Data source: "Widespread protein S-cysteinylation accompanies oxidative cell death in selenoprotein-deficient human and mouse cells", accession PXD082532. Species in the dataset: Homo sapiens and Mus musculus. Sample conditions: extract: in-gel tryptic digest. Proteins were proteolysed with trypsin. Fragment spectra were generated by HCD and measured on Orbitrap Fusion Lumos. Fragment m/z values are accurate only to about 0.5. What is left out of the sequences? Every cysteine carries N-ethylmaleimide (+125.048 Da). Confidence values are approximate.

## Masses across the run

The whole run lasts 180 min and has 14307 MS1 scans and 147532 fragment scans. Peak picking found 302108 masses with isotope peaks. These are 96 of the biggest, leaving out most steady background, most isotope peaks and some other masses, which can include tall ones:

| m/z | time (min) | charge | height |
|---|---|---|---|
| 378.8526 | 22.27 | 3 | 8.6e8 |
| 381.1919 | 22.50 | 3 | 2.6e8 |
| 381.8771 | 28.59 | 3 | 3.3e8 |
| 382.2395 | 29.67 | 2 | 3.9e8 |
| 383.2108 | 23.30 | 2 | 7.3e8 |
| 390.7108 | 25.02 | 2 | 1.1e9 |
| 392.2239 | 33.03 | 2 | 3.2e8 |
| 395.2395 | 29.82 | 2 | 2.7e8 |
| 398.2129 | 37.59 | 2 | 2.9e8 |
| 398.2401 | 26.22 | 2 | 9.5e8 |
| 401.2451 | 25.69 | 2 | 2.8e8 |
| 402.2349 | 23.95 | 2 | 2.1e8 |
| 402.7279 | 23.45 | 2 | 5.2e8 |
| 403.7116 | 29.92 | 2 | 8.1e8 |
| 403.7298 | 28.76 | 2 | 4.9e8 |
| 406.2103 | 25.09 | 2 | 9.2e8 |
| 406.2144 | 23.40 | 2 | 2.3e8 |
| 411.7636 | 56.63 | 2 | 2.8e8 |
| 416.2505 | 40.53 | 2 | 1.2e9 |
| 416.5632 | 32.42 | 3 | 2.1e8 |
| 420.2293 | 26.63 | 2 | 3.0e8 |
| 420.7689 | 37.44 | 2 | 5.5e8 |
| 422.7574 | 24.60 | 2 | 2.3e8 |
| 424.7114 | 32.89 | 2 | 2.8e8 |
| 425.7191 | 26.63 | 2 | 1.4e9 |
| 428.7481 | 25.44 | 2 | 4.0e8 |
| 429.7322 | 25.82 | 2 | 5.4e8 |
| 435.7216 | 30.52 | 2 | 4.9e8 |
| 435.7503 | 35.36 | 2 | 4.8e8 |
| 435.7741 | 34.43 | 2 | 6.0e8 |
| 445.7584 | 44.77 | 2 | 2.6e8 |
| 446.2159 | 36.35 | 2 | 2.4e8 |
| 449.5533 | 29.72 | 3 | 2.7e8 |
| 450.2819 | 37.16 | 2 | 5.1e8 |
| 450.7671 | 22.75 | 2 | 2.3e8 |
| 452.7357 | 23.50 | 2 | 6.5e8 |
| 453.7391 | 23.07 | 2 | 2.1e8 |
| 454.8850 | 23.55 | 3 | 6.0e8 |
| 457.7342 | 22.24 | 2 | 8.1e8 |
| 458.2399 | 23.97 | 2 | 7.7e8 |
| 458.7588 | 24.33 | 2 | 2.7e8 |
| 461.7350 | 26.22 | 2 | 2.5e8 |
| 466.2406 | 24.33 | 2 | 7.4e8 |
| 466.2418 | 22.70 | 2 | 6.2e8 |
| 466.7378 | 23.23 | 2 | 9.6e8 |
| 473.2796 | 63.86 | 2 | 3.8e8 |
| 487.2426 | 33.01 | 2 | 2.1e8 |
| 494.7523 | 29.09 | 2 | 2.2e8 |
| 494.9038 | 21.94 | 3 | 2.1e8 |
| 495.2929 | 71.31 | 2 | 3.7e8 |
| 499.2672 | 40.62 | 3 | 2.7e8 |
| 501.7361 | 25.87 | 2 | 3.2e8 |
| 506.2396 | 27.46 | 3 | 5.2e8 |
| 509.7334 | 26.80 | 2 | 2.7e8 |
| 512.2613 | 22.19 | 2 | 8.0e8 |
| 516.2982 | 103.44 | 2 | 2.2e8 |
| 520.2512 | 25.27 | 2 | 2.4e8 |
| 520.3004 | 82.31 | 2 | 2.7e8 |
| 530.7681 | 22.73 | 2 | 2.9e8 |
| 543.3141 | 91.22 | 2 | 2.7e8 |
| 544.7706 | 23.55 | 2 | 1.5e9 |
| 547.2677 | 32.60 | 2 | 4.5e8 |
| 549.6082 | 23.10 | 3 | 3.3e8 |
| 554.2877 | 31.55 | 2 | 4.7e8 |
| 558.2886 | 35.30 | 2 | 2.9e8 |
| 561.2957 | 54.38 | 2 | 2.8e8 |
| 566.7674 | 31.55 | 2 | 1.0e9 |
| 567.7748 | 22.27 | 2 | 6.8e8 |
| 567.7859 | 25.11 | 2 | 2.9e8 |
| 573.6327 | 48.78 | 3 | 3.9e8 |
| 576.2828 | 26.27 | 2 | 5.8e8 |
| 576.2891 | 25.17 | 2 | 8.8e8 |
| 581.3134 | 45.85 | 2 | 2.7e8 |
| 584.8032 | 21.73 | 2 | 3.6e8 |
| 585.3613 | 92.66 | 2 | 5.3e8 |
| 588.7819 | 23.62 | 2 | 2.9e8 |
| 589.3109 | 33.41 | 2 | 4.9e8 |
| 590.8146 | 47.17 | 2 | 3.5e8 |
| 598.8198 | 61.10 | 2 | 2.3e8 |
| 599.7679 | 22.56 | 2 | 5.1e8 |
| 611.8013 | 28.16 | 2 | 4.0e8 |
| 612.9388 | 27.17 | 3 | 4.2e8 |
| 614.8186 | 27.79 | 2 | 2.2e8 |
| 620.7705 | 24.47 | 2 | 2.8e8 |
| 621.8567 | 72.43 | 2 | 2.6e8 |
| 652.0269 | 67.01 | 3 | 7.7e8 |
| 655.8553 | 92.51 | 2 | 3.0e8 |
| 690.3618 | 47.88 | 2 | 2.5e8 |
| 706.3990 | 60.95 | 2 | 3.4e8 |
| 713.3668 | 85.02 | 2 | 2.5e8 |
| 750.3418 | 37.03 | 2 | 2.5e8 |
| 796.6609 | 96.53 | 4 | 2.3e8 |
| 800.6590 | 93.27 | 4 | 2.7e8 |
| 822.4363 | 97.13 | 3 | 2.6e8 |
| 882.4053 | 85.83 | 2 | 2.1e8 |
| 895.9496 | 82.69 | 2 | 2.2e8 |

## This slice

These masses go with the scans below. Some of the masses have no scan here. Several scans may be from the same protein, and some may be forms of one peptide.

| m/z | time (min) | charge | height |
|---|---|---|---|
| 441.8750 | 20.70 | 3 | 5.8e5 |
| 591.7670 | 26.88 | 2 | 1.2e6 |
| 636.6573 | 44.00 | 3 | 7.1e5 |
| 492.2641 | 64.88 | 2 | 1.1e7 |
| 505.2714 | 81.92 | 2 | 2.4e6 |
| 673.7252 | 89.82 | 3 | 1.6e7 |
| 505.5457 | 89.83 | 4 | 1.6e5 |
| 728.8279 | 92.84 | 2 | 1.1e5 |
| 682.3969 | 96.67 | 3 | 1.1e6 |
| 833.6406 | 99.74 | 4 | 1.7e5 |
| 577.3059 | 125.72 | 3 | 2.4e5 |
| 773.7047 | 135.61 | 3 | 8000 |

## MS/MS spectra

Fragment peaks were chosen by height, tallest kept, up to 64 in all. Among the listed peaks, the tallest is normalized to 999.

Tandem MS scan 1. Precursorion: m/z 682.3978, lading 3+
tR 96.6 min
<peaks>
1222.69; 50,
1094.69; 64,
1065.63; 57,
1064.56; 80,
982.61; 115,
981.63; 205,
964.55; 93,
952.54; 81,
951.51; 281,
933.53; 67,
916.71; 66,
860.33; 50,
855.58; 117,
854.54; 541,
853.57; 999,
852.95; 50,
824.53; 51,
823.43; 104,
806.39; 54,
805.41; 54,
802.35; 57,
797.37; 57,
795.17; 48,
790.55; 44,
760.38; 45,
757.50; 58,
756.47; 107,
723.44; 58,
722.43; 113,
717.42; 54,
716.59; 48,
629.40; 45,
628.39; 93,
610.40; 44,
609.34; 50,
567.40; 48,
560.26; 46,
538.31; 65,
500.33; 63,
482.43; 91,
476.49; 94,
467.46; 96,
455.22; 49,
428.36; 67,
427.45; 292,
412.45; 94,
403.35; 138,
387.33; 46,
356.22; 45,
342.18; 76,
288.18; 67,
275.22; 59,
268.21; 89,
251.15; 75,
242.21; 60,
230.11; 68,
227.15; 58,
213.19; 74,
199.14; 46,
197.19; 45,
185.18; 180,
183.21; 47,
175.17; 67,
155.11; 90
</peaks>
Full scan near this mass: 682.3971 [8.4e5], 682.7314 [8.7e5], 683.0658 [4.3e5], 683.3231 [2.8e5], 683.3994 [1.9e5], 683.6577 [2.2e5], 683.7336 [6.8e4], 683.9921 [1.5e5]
Best hit: (+26)-LKPEDITQIQPQQLVLR
Confidence: 0.80
Alternative assignments: something else (0.20)
Protein: Integrin beta-1 (ITGB1, P05556, Homo sapiens), if the peptide is right
Fragment annotation: y7 = 853.57; y7 iso1 = 854.54; y7^2+ = 427.45; b8 = 951.51; y8 = 981.63; b7-18^2+ = 403.35; y8 iso1 = 982.61; b6 = 722.43; y6 = 756.47; b7 = 823.43; b8-18^2+ = 467.46; b7^2+ = 412.45; b8^2+ = 476.49; y8-17 = 964.55; y5 = 628.39; y4-18 or y8-18^2+ = 482.43; b2 = 268.21; b8 iso1 = 952.54; b9 = 1064.56; y2 = 288.18; b8-18 = 933.53; y1 = 175.17; y9 = 1094.69; y4 = 500.33; b6 iso1 = 723.44; y6 iso1 = 757.50; b9 iso1 = 1065.63; b7-17 = 806.39; b7-18 = 805.41; b7 iso1 = 824.53; y10 = 1222.69; b5 = 609.34; b3^2+ = 183.21; y3 = 387.33; y5 iso1 = 629.40

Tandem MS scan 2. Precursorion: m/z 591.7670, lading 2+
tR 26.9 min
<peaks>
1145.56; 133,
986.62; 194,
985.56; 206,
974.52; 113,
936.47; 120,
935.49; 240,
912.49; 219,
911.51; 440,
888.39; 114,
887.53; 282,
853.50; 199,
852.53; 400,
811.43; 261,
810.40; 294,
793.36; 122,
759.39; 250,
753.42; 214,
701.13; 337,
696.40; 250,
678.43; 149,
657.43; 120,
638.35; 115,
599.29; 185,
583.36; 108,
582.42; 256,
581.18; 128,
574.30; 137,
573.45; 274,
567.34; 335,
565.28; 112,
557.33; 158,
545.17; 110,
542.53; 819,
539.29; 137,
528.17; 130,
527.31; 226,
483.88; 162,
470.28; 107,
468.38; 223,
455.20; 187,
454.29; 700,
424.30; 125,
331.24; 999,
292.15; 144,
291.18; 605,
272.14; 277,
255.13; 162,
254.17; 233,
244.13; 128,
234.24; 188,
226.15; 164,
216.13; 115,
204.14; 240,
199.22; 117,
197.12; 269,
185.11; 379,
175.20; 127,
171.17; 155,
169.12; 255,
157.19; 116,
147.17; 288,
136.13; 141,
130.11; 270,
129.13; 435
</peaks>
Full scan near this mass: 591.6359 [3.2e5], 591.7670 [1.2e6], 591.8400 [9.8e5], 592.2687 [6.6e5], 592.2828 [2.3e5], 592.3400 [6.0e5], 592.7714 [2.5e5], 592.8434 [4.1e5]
Best hit: (ac)-DNTNEIYSGK
Confidence: 0.45
Alternative assignments: something else (0.55)
Protein: Integrin beta-1 (ITGB1, P05556, Homo sapiens), if the peptide is right
Fragment annotation: y4 = 454.29; y3 = 291.18; y8 = 911.51; y1-18 = 129.13; y5 = 567.34; y7 = 810.40; y1 = 147.17; b2 = 272.14; y6 = 696.40; y2 = 204.14; b2-18 = 254.17; y8 iso1 = 912.49; y4 iso1 = 455.20; b5-17 = 599.29; y6-18 = 678.43; immonium Y = 136.13; a2 = 244.13; b4-17 = 470.28

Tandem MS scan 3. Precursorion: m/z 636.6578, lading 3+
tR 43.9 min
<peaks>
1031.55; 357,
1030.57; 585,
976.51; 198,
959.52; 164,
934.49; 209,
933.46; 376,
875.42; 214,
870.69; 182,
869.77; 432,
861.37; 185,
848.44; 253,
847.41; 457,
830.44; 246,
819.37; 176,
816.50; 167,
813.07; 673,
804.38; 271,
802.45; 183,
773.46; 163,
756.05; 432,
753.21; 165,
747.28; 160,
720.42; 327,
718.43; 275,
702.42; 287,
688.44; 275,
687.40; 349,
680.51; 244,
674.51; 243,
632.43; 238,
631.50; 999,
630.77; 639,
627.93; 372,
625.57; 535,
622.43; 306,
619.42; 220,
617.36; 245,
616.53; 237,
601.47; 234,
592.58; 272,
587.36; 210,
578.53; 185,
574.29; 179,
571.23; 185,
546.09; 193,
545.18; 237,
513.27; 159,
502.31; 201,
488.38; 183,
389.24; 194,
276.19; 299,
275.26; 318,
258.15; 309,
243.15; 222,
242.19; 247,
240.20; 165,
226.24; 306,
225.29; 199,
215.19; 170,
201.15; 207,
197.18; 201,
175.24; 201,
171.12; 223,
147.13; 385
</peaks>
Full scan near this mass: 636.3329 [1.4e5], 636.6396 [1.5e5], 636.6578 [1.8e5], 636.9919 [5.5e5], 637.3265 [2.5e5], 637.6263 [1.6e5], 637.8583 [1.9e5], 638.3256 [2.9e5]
Best hit: (ac)-KLNYEENKEESLLEK
Confidence: 0.85
Alternative assignments: something else (0.15)
Protein: Structural maintenance of chromosomes protein 2 (SMC2, O95347, Homo sapiens)
Fragment annotation: y13^2+ = 813.07; precursor-18^3+ = 630.77; y7 = 847.41; y12^2+ = 756.05; y14^2+ = 869.77; y1 = 147.13; b7 = 933.46; y2 = 276.19; y6 = 718.43; y7 iso1 = 848.44; y7-17 = 830.44; y11^2+ = 674.51; y9^2+ or b13^3+ = 545.18; b1 = 171.12; b7 iso1 = 934.49; y4 = 502.31; y3 = 389.24; y8^2+ = 488.38; b6 = 819.37

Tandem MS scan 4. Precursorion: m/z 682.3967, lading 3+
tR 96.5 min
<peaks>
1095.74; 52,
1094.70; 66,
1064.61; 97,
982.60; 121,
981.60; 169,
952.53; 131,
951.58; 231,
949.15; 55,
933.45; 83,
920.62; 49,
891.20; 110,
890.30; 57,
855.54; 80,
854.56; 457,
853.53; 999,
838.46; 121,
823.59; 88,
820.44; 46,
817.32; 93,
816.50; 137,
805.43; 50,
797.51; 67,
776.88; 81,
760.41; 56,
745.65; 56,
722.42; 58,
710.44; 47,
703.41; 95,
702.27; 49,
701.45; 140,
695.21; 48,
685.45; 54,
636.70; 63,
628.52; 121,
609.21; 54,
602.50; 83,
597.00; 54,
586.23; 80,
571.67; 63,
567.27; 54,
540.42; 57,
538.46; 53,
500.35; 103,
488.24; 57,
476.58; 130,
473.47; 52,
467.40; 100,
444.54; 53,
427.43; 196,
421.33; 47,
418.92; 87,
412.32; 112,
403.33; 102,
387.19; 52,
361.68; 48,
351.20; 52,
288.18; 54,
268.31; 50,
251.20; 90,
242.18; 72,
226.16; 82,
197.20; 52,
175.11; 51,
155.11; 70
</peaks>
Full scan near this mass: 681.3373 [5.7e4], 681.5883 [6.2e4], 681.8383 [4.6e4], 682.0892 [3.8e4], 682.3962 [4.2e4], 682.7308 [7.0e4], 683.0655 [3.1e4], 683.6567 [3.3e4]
Best hit: (+26)-LKPEDITQIQPQQLVLR
Confidence: 0.80
Alternative assignments: something else (0.20)
Protein: Integrin beta-1 (ITGB1, P05556, Homo sapiens), if the peptide is right
Fragment annotation: y7 = 853.53; y7 iso1 = 854.56; b8 = 951.58; y7^2+ = 427.43; y8 = 981.60; b8 iso1 = 952.53; b8^2+ = 476.58; y5 = 628.52; y8 iso1 = 982.60; b7^2+ = 412.32; y4 = 500.35; b8-18^2+ = 467.40; b9 = 1064.61; b2-17 = 251.20; b7 = 823.59; y13^2+ = 776.88; y9 = 1094.70; b6 = 722.42; b10^2+ = 597.00; b5 = 609.21; y2 = 288.18; y9 iso1 = 1095.74; y3 = 387.19; y1 = 175.11; b2 = 268.31; b7-18 = 805.43; b6^2+ = 361.68

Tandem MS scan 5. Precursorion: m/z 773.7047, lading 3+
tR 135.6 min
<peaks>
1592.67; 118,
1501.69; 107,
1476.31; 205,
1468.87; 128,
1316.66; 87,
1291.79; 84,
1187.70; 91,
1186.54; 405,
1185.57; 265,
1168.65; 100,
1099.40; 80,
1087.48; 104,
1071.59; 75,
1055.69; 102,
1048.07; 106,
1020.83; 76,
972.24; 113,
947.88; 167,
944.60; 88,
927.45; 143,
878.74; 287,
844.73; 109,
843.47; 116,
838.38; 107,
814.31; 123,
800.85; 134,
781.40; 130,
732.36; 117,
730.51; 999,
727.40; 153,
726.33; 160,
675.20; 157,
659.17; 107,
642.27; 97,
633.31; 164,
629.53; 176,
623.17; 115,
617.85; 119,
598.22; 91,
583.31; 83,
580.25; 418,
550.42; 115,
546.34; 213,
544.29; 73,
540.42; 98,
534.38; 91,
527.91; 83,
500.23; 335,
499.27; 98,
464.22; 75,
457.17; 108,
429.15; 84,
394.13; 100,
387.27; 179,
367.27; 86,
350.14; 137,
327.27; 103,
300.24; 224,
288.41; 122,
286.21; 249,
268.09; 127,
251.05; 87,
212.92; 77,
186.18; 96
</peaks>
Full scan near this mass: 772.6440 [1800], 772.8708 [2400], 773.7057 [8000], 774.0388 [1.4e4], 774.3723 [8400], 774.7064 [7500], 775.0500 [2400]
Best hit: (ac)-ENVNVEEMFNCITELVLR
Confidence: 0.80
Alternative assignments: something else (0.20)
Protein: Ras-related protein Rab-35 (RAB35, Q15286, Homo sapiens), if the peptide is right
Fragment annotation: y6 = 730.51; b5-18 = 580.25; y4 = 500.23; y9 = 1185.57; b2 = 286.21; y3 = 387.27; y5 = 629.53; b2-18 = 268.09; y2 = 288.41; y12 = 1592.67; y11^2+ = 732.36; y7 = 843.47; b7-18 = 838.38; b4 = 499.27; b5 = 598.22; b3-18 = 367.27; y8 = 1071.59

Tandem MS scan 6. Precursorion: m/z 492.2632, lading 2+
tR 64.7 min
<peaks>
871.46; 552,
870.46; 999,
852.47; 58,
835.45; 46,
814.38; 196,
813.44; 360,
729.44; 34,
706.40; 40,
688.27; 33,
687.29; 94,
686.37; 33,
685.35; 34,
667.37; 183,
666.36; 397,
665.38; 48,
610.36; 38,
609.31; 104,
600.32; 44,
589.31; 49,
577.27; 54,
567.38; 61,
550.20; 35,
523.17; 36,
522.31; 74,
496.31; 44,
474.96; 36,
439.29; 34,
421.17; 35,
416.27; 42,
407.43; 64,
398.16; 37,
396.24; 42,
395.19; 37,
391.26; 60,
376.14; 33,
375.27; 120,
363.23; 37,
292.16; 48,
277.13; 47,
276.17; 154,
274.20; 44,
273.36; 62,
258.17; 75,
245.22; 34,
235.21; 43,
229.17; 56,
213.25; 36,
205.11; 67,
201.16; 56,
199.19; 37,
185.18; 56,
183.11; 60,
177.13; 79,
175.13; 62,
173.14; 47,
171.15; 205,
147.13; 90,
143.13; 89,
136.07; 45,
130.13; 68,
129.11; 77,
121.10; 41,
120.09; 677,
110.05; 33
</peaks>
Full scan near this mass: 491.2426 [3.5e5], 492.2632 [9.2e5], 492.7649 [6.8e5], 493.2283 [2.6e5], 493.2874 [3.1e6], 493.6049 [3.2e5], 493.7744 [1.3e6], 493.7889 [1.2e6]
Best hit: IGFGSFVEK
Confidence: 0.98
Protein: Integrin beta-1 (ITGB1, P05556, Homo sapiens) (or a close relative)
Fragment annotation: y8 = 870.46; immonium F = 120.09; y8 iso1 = 871.46; y6 = 666.36; y7 = 813.44; b2 = 171.15; y7 iso1 = 814.38; y6 iso1 = 667.37; y2 = 276.17; y3 = 375.27; y5 or b6 = 609.31; y1 = 147.13; a2 = 143.13; y1-18 = 129.11; y2-18 = 258.17; y4 = 522.31; y8-18 = 852.47; y3 iso1 = 376.14

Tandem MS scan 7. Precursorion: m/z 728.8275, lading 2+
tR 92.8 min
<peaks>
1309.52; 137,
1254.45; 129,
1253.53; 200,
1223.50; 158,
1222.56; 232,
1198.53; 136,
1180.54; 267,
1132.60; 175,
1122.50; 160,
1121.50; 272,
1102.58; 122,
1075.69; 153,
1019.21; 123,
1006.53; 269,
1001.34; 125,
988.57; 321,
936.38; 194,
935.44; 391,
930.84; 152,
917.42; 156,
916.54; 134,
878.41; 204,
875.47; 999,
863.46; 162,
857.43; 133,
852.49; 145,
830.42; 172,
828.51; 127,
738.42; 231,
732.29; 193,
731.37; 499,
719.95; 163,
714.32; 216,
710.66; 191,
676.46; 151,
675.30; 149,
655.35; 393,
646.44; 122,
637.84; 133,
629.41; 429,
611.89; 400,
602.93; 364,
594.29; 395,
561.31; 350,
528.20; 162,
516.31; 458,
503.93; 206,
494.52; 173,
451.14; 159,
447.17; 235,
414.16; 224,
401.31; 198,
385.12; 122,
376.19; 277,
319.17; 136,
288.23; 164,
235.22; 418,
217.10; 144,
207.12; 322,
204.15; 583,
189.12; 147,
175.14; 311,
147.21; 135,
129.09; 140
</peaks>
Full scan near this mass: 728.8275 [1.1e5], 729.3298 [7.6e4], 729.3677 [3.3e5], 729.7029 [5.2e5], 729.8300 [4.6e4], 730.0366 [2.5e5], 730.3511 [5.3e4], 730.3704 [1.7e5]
Best hit: FSTDAGFHFAGDGK
Confidence: 0.99
Protein: Integrin beta-1 (ITGB1, P05556, Homo sapiens)
Fragment annotation: y2 = 204.15; y7 = 731.37; b2 = 235.22; y12^2+ = 611.89; y6 = 594.29; y13^2+ = 655.35; y9 = 935.44; y12-18^2+ = 602.93; y11^2+ or b6-18 = 561.31; a2 = 207.12; y4 = 376.19; y11 = 1121.50; y10 = 1006.53; y5 = 447.17; y12 = 1222.56; y7-17 = 714.32; y10^2+ = 503.93; y8 = 878.41; b12 = 1253.53; y9 iso1 = 936.38; y7 iso1 = 732.29; precursor-18^2+ = 719.95; b8 = 863.46; y11 iso1 = 1122.50; b4 = 451.14; y12 iso1 = 1223.50; y9-18 = 917.42; b2-18 = 217.10; y1-18 = 129.09; y13 = 1309.52; y3 = 319.17; y1 = 147.21; b12 iso1 = 1254.45

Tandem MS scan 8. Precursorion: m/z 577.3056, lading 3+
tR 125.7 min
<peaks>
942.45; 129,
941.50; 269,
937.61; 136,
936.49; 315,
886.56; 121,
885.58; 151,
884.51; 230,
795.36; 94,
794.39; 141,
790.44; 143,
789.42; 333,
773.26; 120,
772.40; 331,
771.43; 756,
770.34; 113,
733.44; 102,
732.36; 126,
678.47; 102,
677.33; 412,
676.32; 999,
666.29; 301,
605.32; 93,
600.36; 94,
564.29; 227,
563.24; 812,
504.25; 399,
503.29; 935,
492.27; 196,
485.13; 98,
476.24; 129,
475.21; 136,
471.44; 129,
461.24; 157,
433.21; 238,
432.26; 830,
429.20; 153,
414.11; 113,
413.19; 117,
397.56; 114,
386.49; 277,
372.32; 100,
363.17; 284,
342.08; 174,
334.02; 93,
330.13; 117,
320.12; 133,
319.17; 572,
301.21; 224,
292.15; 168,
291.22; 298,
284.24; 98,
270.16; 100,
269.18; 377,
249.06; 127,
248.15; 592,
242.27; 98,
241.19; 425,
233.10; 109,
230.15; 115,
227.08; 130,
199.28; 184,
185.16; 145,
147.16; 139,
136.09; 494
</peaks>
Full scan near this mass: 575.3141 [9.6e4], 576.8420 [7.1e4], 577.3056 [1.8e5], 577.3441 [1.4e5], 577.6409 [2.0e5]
Best hit: (ac)-LYIAYQFLLAEDTK
Confidence: 0.85
Alternative assignments: something else (0.15)
Protein: Structural maintenance of chromosomes protein 2 (SMC2, O95347, Homo sapiens)
Fragment annotation: y6 = 676.32; b4 = 503.29; b3 = 432.26; y5 = 563.24; y2 = 248.15; b2 = 319.17; immonium Y = 136.09; y6 iso1 = 677.33; b4 iso1 = 504.25; y7 = 789.42; y8 = 936.49; b5 = 666.29; a2 = 291.22; y3 = 363.17; b7 = 941.50; b3 iso1 = 433.21; y5 iso1 = 564.29; y4 = 492.27; y7 iso1 = 790.44; b6 = 794.39; y1 = 147.16; y8 iso1 = 937.61; b7 iso1 = 942.45; b7^2+ = 471.44; y2-18 = 230.15

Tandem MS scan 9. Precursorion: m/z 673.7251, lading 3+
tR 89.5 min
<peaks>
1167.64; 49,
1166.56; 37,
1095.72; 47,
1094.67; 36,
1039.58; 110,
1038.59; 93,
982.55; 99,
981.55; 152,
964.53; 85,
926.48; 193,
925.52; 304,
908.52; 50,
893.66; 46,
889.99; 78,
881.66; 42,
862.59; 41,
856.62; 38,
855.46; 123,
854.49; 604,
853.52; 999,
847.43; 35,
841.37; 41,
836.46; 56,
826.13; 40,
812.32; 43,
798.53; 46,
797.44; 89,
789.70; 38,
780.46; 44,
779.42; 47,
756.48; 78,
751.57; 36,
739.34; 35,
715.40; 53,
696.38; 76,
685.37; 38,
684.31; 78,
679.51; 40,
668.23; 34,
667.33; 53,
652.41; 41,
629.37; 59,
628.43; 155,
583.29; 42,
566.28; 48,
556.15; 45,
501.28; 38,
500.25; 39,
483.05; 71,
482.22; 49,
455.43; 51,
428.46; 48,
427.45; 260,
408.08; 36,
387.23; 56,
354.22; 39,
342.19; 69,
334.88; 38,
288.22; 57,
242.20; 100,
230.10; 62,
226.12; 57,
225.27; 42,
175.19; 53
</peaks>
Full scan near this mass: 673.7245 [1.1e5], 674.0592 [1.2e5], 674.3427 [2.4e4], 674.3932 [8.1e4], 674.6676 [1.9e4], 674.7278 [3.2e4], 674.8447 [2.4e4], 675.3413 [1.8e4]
Best hit: LKPEDITQIQPQQLVLR
Confidence: 0.99
Protein: Integrin beta-1 (ITGB1, P05556, Homo sapiens)
Fragment annotation: y7 = 853.52; y7 iso1 = 854.49; b8 = 925.52; y7^2+ = 427.45; b8 iso1 = 926.48; y5 = 628.43; y8 = 981.55; b2 = 242.20; y8 iso1 = 982.55; b9 = 1038.59; b7 = 797.44; y8-17 = 964.53; y6 = 756.48; y5 iso1 = 629.37; y2 = 288.22; y3 = 387.23; y1 = 175.19; b8-17 = 908.52; b5-17 = 566.28; b7-18 = 779.42; b7 iso1 = 798.53; b5 = 583.29; b10 = 1166.56; y9 = 1094.67

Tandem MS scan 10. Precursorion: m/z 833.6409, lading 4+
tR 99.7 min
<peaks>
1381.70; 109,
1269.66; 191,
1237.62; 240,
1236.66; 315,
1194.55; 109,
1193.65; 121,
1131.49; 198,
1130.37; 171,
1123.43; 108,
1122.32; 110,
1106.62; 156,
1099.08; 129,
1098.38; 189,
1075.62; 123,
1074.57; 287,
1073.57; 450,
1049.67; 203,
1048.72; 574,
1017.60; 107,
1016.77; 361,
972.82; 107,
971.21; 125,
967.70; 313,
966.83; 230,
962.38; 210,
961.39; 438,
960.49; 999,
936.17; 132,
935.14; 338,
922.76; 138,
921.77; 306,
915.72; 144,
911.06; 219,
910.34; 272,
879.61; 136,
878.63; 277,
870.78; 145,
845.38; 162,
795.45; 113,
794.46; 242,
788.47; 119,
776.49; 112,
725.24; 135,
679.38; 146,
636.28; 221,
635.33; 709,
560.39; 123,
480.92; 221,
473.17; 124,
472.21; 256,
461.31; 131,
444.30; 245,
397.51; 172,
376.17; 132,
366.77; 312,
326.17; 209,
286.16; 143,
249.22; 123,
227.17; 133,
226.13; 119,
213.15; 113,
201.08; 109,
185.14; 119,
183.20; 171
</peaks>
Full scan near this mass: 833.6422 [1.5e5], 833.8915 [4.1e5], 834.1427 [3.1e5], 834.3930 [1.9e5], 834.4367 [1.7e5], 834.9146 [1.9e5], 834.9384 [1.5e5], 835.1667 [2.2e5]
Best hit: RAEDYPIDLYYLM(ox)DLSYSM(ox)KDDLENVK
Confidence: 0.90
Protein: Integrin beta-1 (ITGB1, P05556, Homo sapiens)
Fragment annotation: y8 or b8 = 960.49; b5 = 635.33; y17^2+ = 1048.72; b9 = 1073.57; b10 = 1236.66; b6^2+ = 366.77; b9 iso1 = 1074.57; y15^2+ = 910.34; b4 = 472.21; a4 = 444.30; b10 iso1 = 1237.62; b5 iso1 = 636.28; b8^2+ or y8^2+ = 480.92; y18^2+ = 1130.37; b7 = 845.38; y11^2+ = 679.38; b11-18 = 1381.70

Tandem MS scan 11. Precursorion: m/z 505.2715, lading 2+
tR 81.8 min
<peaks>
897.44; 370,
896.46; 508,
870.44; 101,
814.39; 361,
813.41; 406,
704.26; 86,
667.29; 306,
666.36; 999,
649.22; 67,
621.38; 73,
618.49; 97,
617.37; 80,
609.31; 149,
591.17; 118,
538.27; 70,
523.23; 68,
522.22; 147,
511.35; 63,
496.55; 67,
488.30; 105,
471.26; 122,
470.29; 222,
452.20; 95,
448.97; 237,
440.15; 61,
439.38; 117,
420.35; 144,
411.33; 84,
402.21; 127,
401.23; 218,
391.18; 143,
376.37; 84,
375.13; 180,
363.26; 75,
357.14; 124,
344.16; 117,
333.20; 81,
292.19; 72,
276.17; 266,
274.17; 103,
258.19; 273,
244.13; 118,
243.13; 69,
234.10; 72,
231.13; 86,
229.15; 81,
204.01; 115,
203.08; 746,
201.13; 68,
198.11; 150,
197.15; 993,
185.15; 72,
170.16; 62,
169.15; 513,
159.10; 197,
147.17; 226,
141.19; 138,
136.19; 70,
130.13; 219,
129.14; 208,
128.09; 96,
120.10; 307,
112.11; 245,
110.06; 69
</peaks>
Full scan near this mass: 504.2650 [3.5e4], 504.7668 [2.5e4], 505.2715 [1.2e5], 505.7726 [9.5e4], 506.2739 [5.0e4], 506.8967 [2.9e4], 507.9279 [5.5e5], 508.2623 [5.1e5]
Relative to scan 6, the neutral mass is about 26.02 Da heavier. The peaks in common include scan 6's y1, y2, y3, y4, y6, y7 and y8. Shifted by that mass: that scan's b2 to 197.15.
Best hit: (+26)-IGFGSFVEK
Confidence: 0.85
Alternative assignments: something else (0.15)
Protein: Integrin beta-1 (ITGB1, P05556, Homo sapiens) (or a close relative)
Fragment annotation: y6 = 666.36; b2 = 197.15; a2 = 169.15; y7 = 813.41; immonium F = 120.10; y6 iso1 = 667.29; y2-18 = 258.19; y2 = 276.17; a1 = 112.11; y1 = 147.17; b5-18 = 470.29; y1-17 = 130.13; b4 = 401.23; y1-18 = 129.14; y3 = 375.13; y5 = 609.31; y4 = 522.22; b3 = 344.16; b5 = 488.30; y8 = 870.44; b6-18 = 617.37; y4 iso1 = 523.23

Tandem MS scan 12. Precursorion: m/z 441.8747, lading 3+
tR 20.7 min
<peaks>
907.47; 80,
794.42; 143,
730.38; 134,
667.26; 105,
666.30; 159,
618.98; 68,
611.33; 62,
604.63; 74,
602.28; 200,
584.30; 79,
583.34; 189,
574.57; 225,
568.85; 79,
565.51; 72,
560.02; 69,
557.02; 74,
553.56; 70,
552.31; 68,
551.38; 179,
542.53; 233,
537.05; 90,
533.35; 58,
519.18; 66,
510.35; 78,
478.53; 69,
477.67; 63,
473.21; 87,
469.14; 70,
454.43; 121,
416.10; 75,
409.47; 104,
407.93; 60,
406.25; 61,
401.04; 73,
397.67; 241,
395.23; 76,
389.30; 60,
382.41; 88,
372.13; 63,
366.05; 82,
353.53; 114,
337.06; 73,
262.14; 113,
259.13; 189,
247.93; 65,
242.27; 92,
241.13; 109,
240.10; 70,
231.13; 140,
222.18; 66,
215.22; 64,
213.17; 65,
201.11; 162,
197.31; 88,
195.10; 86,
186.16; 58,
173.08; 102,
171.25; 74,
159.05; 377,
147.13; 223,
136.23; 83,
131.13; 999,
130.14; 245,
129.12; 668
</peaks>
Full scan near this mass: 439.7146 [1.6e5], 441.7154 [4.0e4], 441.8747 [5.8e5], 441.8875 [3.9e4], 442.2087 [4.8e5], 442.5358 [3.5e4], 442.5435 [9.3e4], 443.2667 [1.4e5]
Best hit: SAEELKEM(ox)QDK
Confidence: 0.99
Protein: Structural maintenance of chromosomes protein 2 (SMC2, O95347, Homo sapiens)
Fragment annotation: a2 = 131.13; y1-18 = 129.12; b2 = 159.05; y6^2+ = 397.67; y1 = 147.13; y9^2+ = 583.34; y5 = 666.30; y6 = 794.42; y7^2+ = 454.43; y2 = 262.14; y7 = 907.47; y10^2+ = 618.98; y3-18 = 372.13

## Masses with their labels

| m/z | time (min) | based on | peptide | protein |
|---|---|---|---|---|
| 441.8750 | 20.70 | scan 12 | SAEELKEM(ox)QDK | SMC2 |
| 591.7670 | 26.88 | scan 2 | (ac)-DNTNEIYSGK (only a guess) | ITGB1, if the peptide is right |
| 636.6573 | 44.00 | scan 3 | (ac)-KLNYEENKEESLLEK | SMC2 |
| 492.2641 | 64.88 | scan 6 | IGFGSFVEK | ITGB1 (or a close relative) |
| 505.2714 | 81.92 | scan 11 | (+26)-IGFGSFVEK | ITGB1 (or a close relative) |
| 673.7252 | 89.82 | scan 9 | LKPEDITQIQPQQLVLR | ITGB1 |
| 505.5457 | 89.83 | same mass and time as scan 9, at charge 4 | LKPEDITQIQPQQLVLR | ITGB1 |
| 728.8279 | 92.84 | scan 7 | FSTDAGFHFAGDGK | ITGB1 |
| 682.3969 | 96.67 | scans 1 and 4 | (+26)-LKPEDITQIQPQQLVLR (uncertain) | ITGB1, if the peptide is right |
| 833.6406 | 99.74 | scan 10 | RAEDYPIDLYYLM(ox)DLSYSM(ox)KDDLENVK | ITGB1 |
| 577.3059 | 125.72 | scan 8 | (ac)-LYIAYQFLLAEDTK | SMC2 |
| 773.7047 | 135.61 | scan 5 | (ac)-ENVNVEEMFNCITELVLR (uncertain) | RAB35, if the peptide is right |

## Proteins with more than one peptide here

- Scans 3, 8 and 12: 3 peptides of Structural maintenance of chromosomes protein 2 (SMC2, O95347, Homo sapiens). These scans cover residues 233-246, 249-259 and 467-481 of its 1197 residues.
- Scans 6, 7, 9, 10 and 11: 4 peptides of Integrin beta-1 (ITGB1, P05556, Homo sapiens). These scans cover residues 106-122, 137-163, 182-190 and 276-289 of its 798 residues. 1 of the peptides could also come from a close relative. Scans 1, 2 and 4 may belong here too.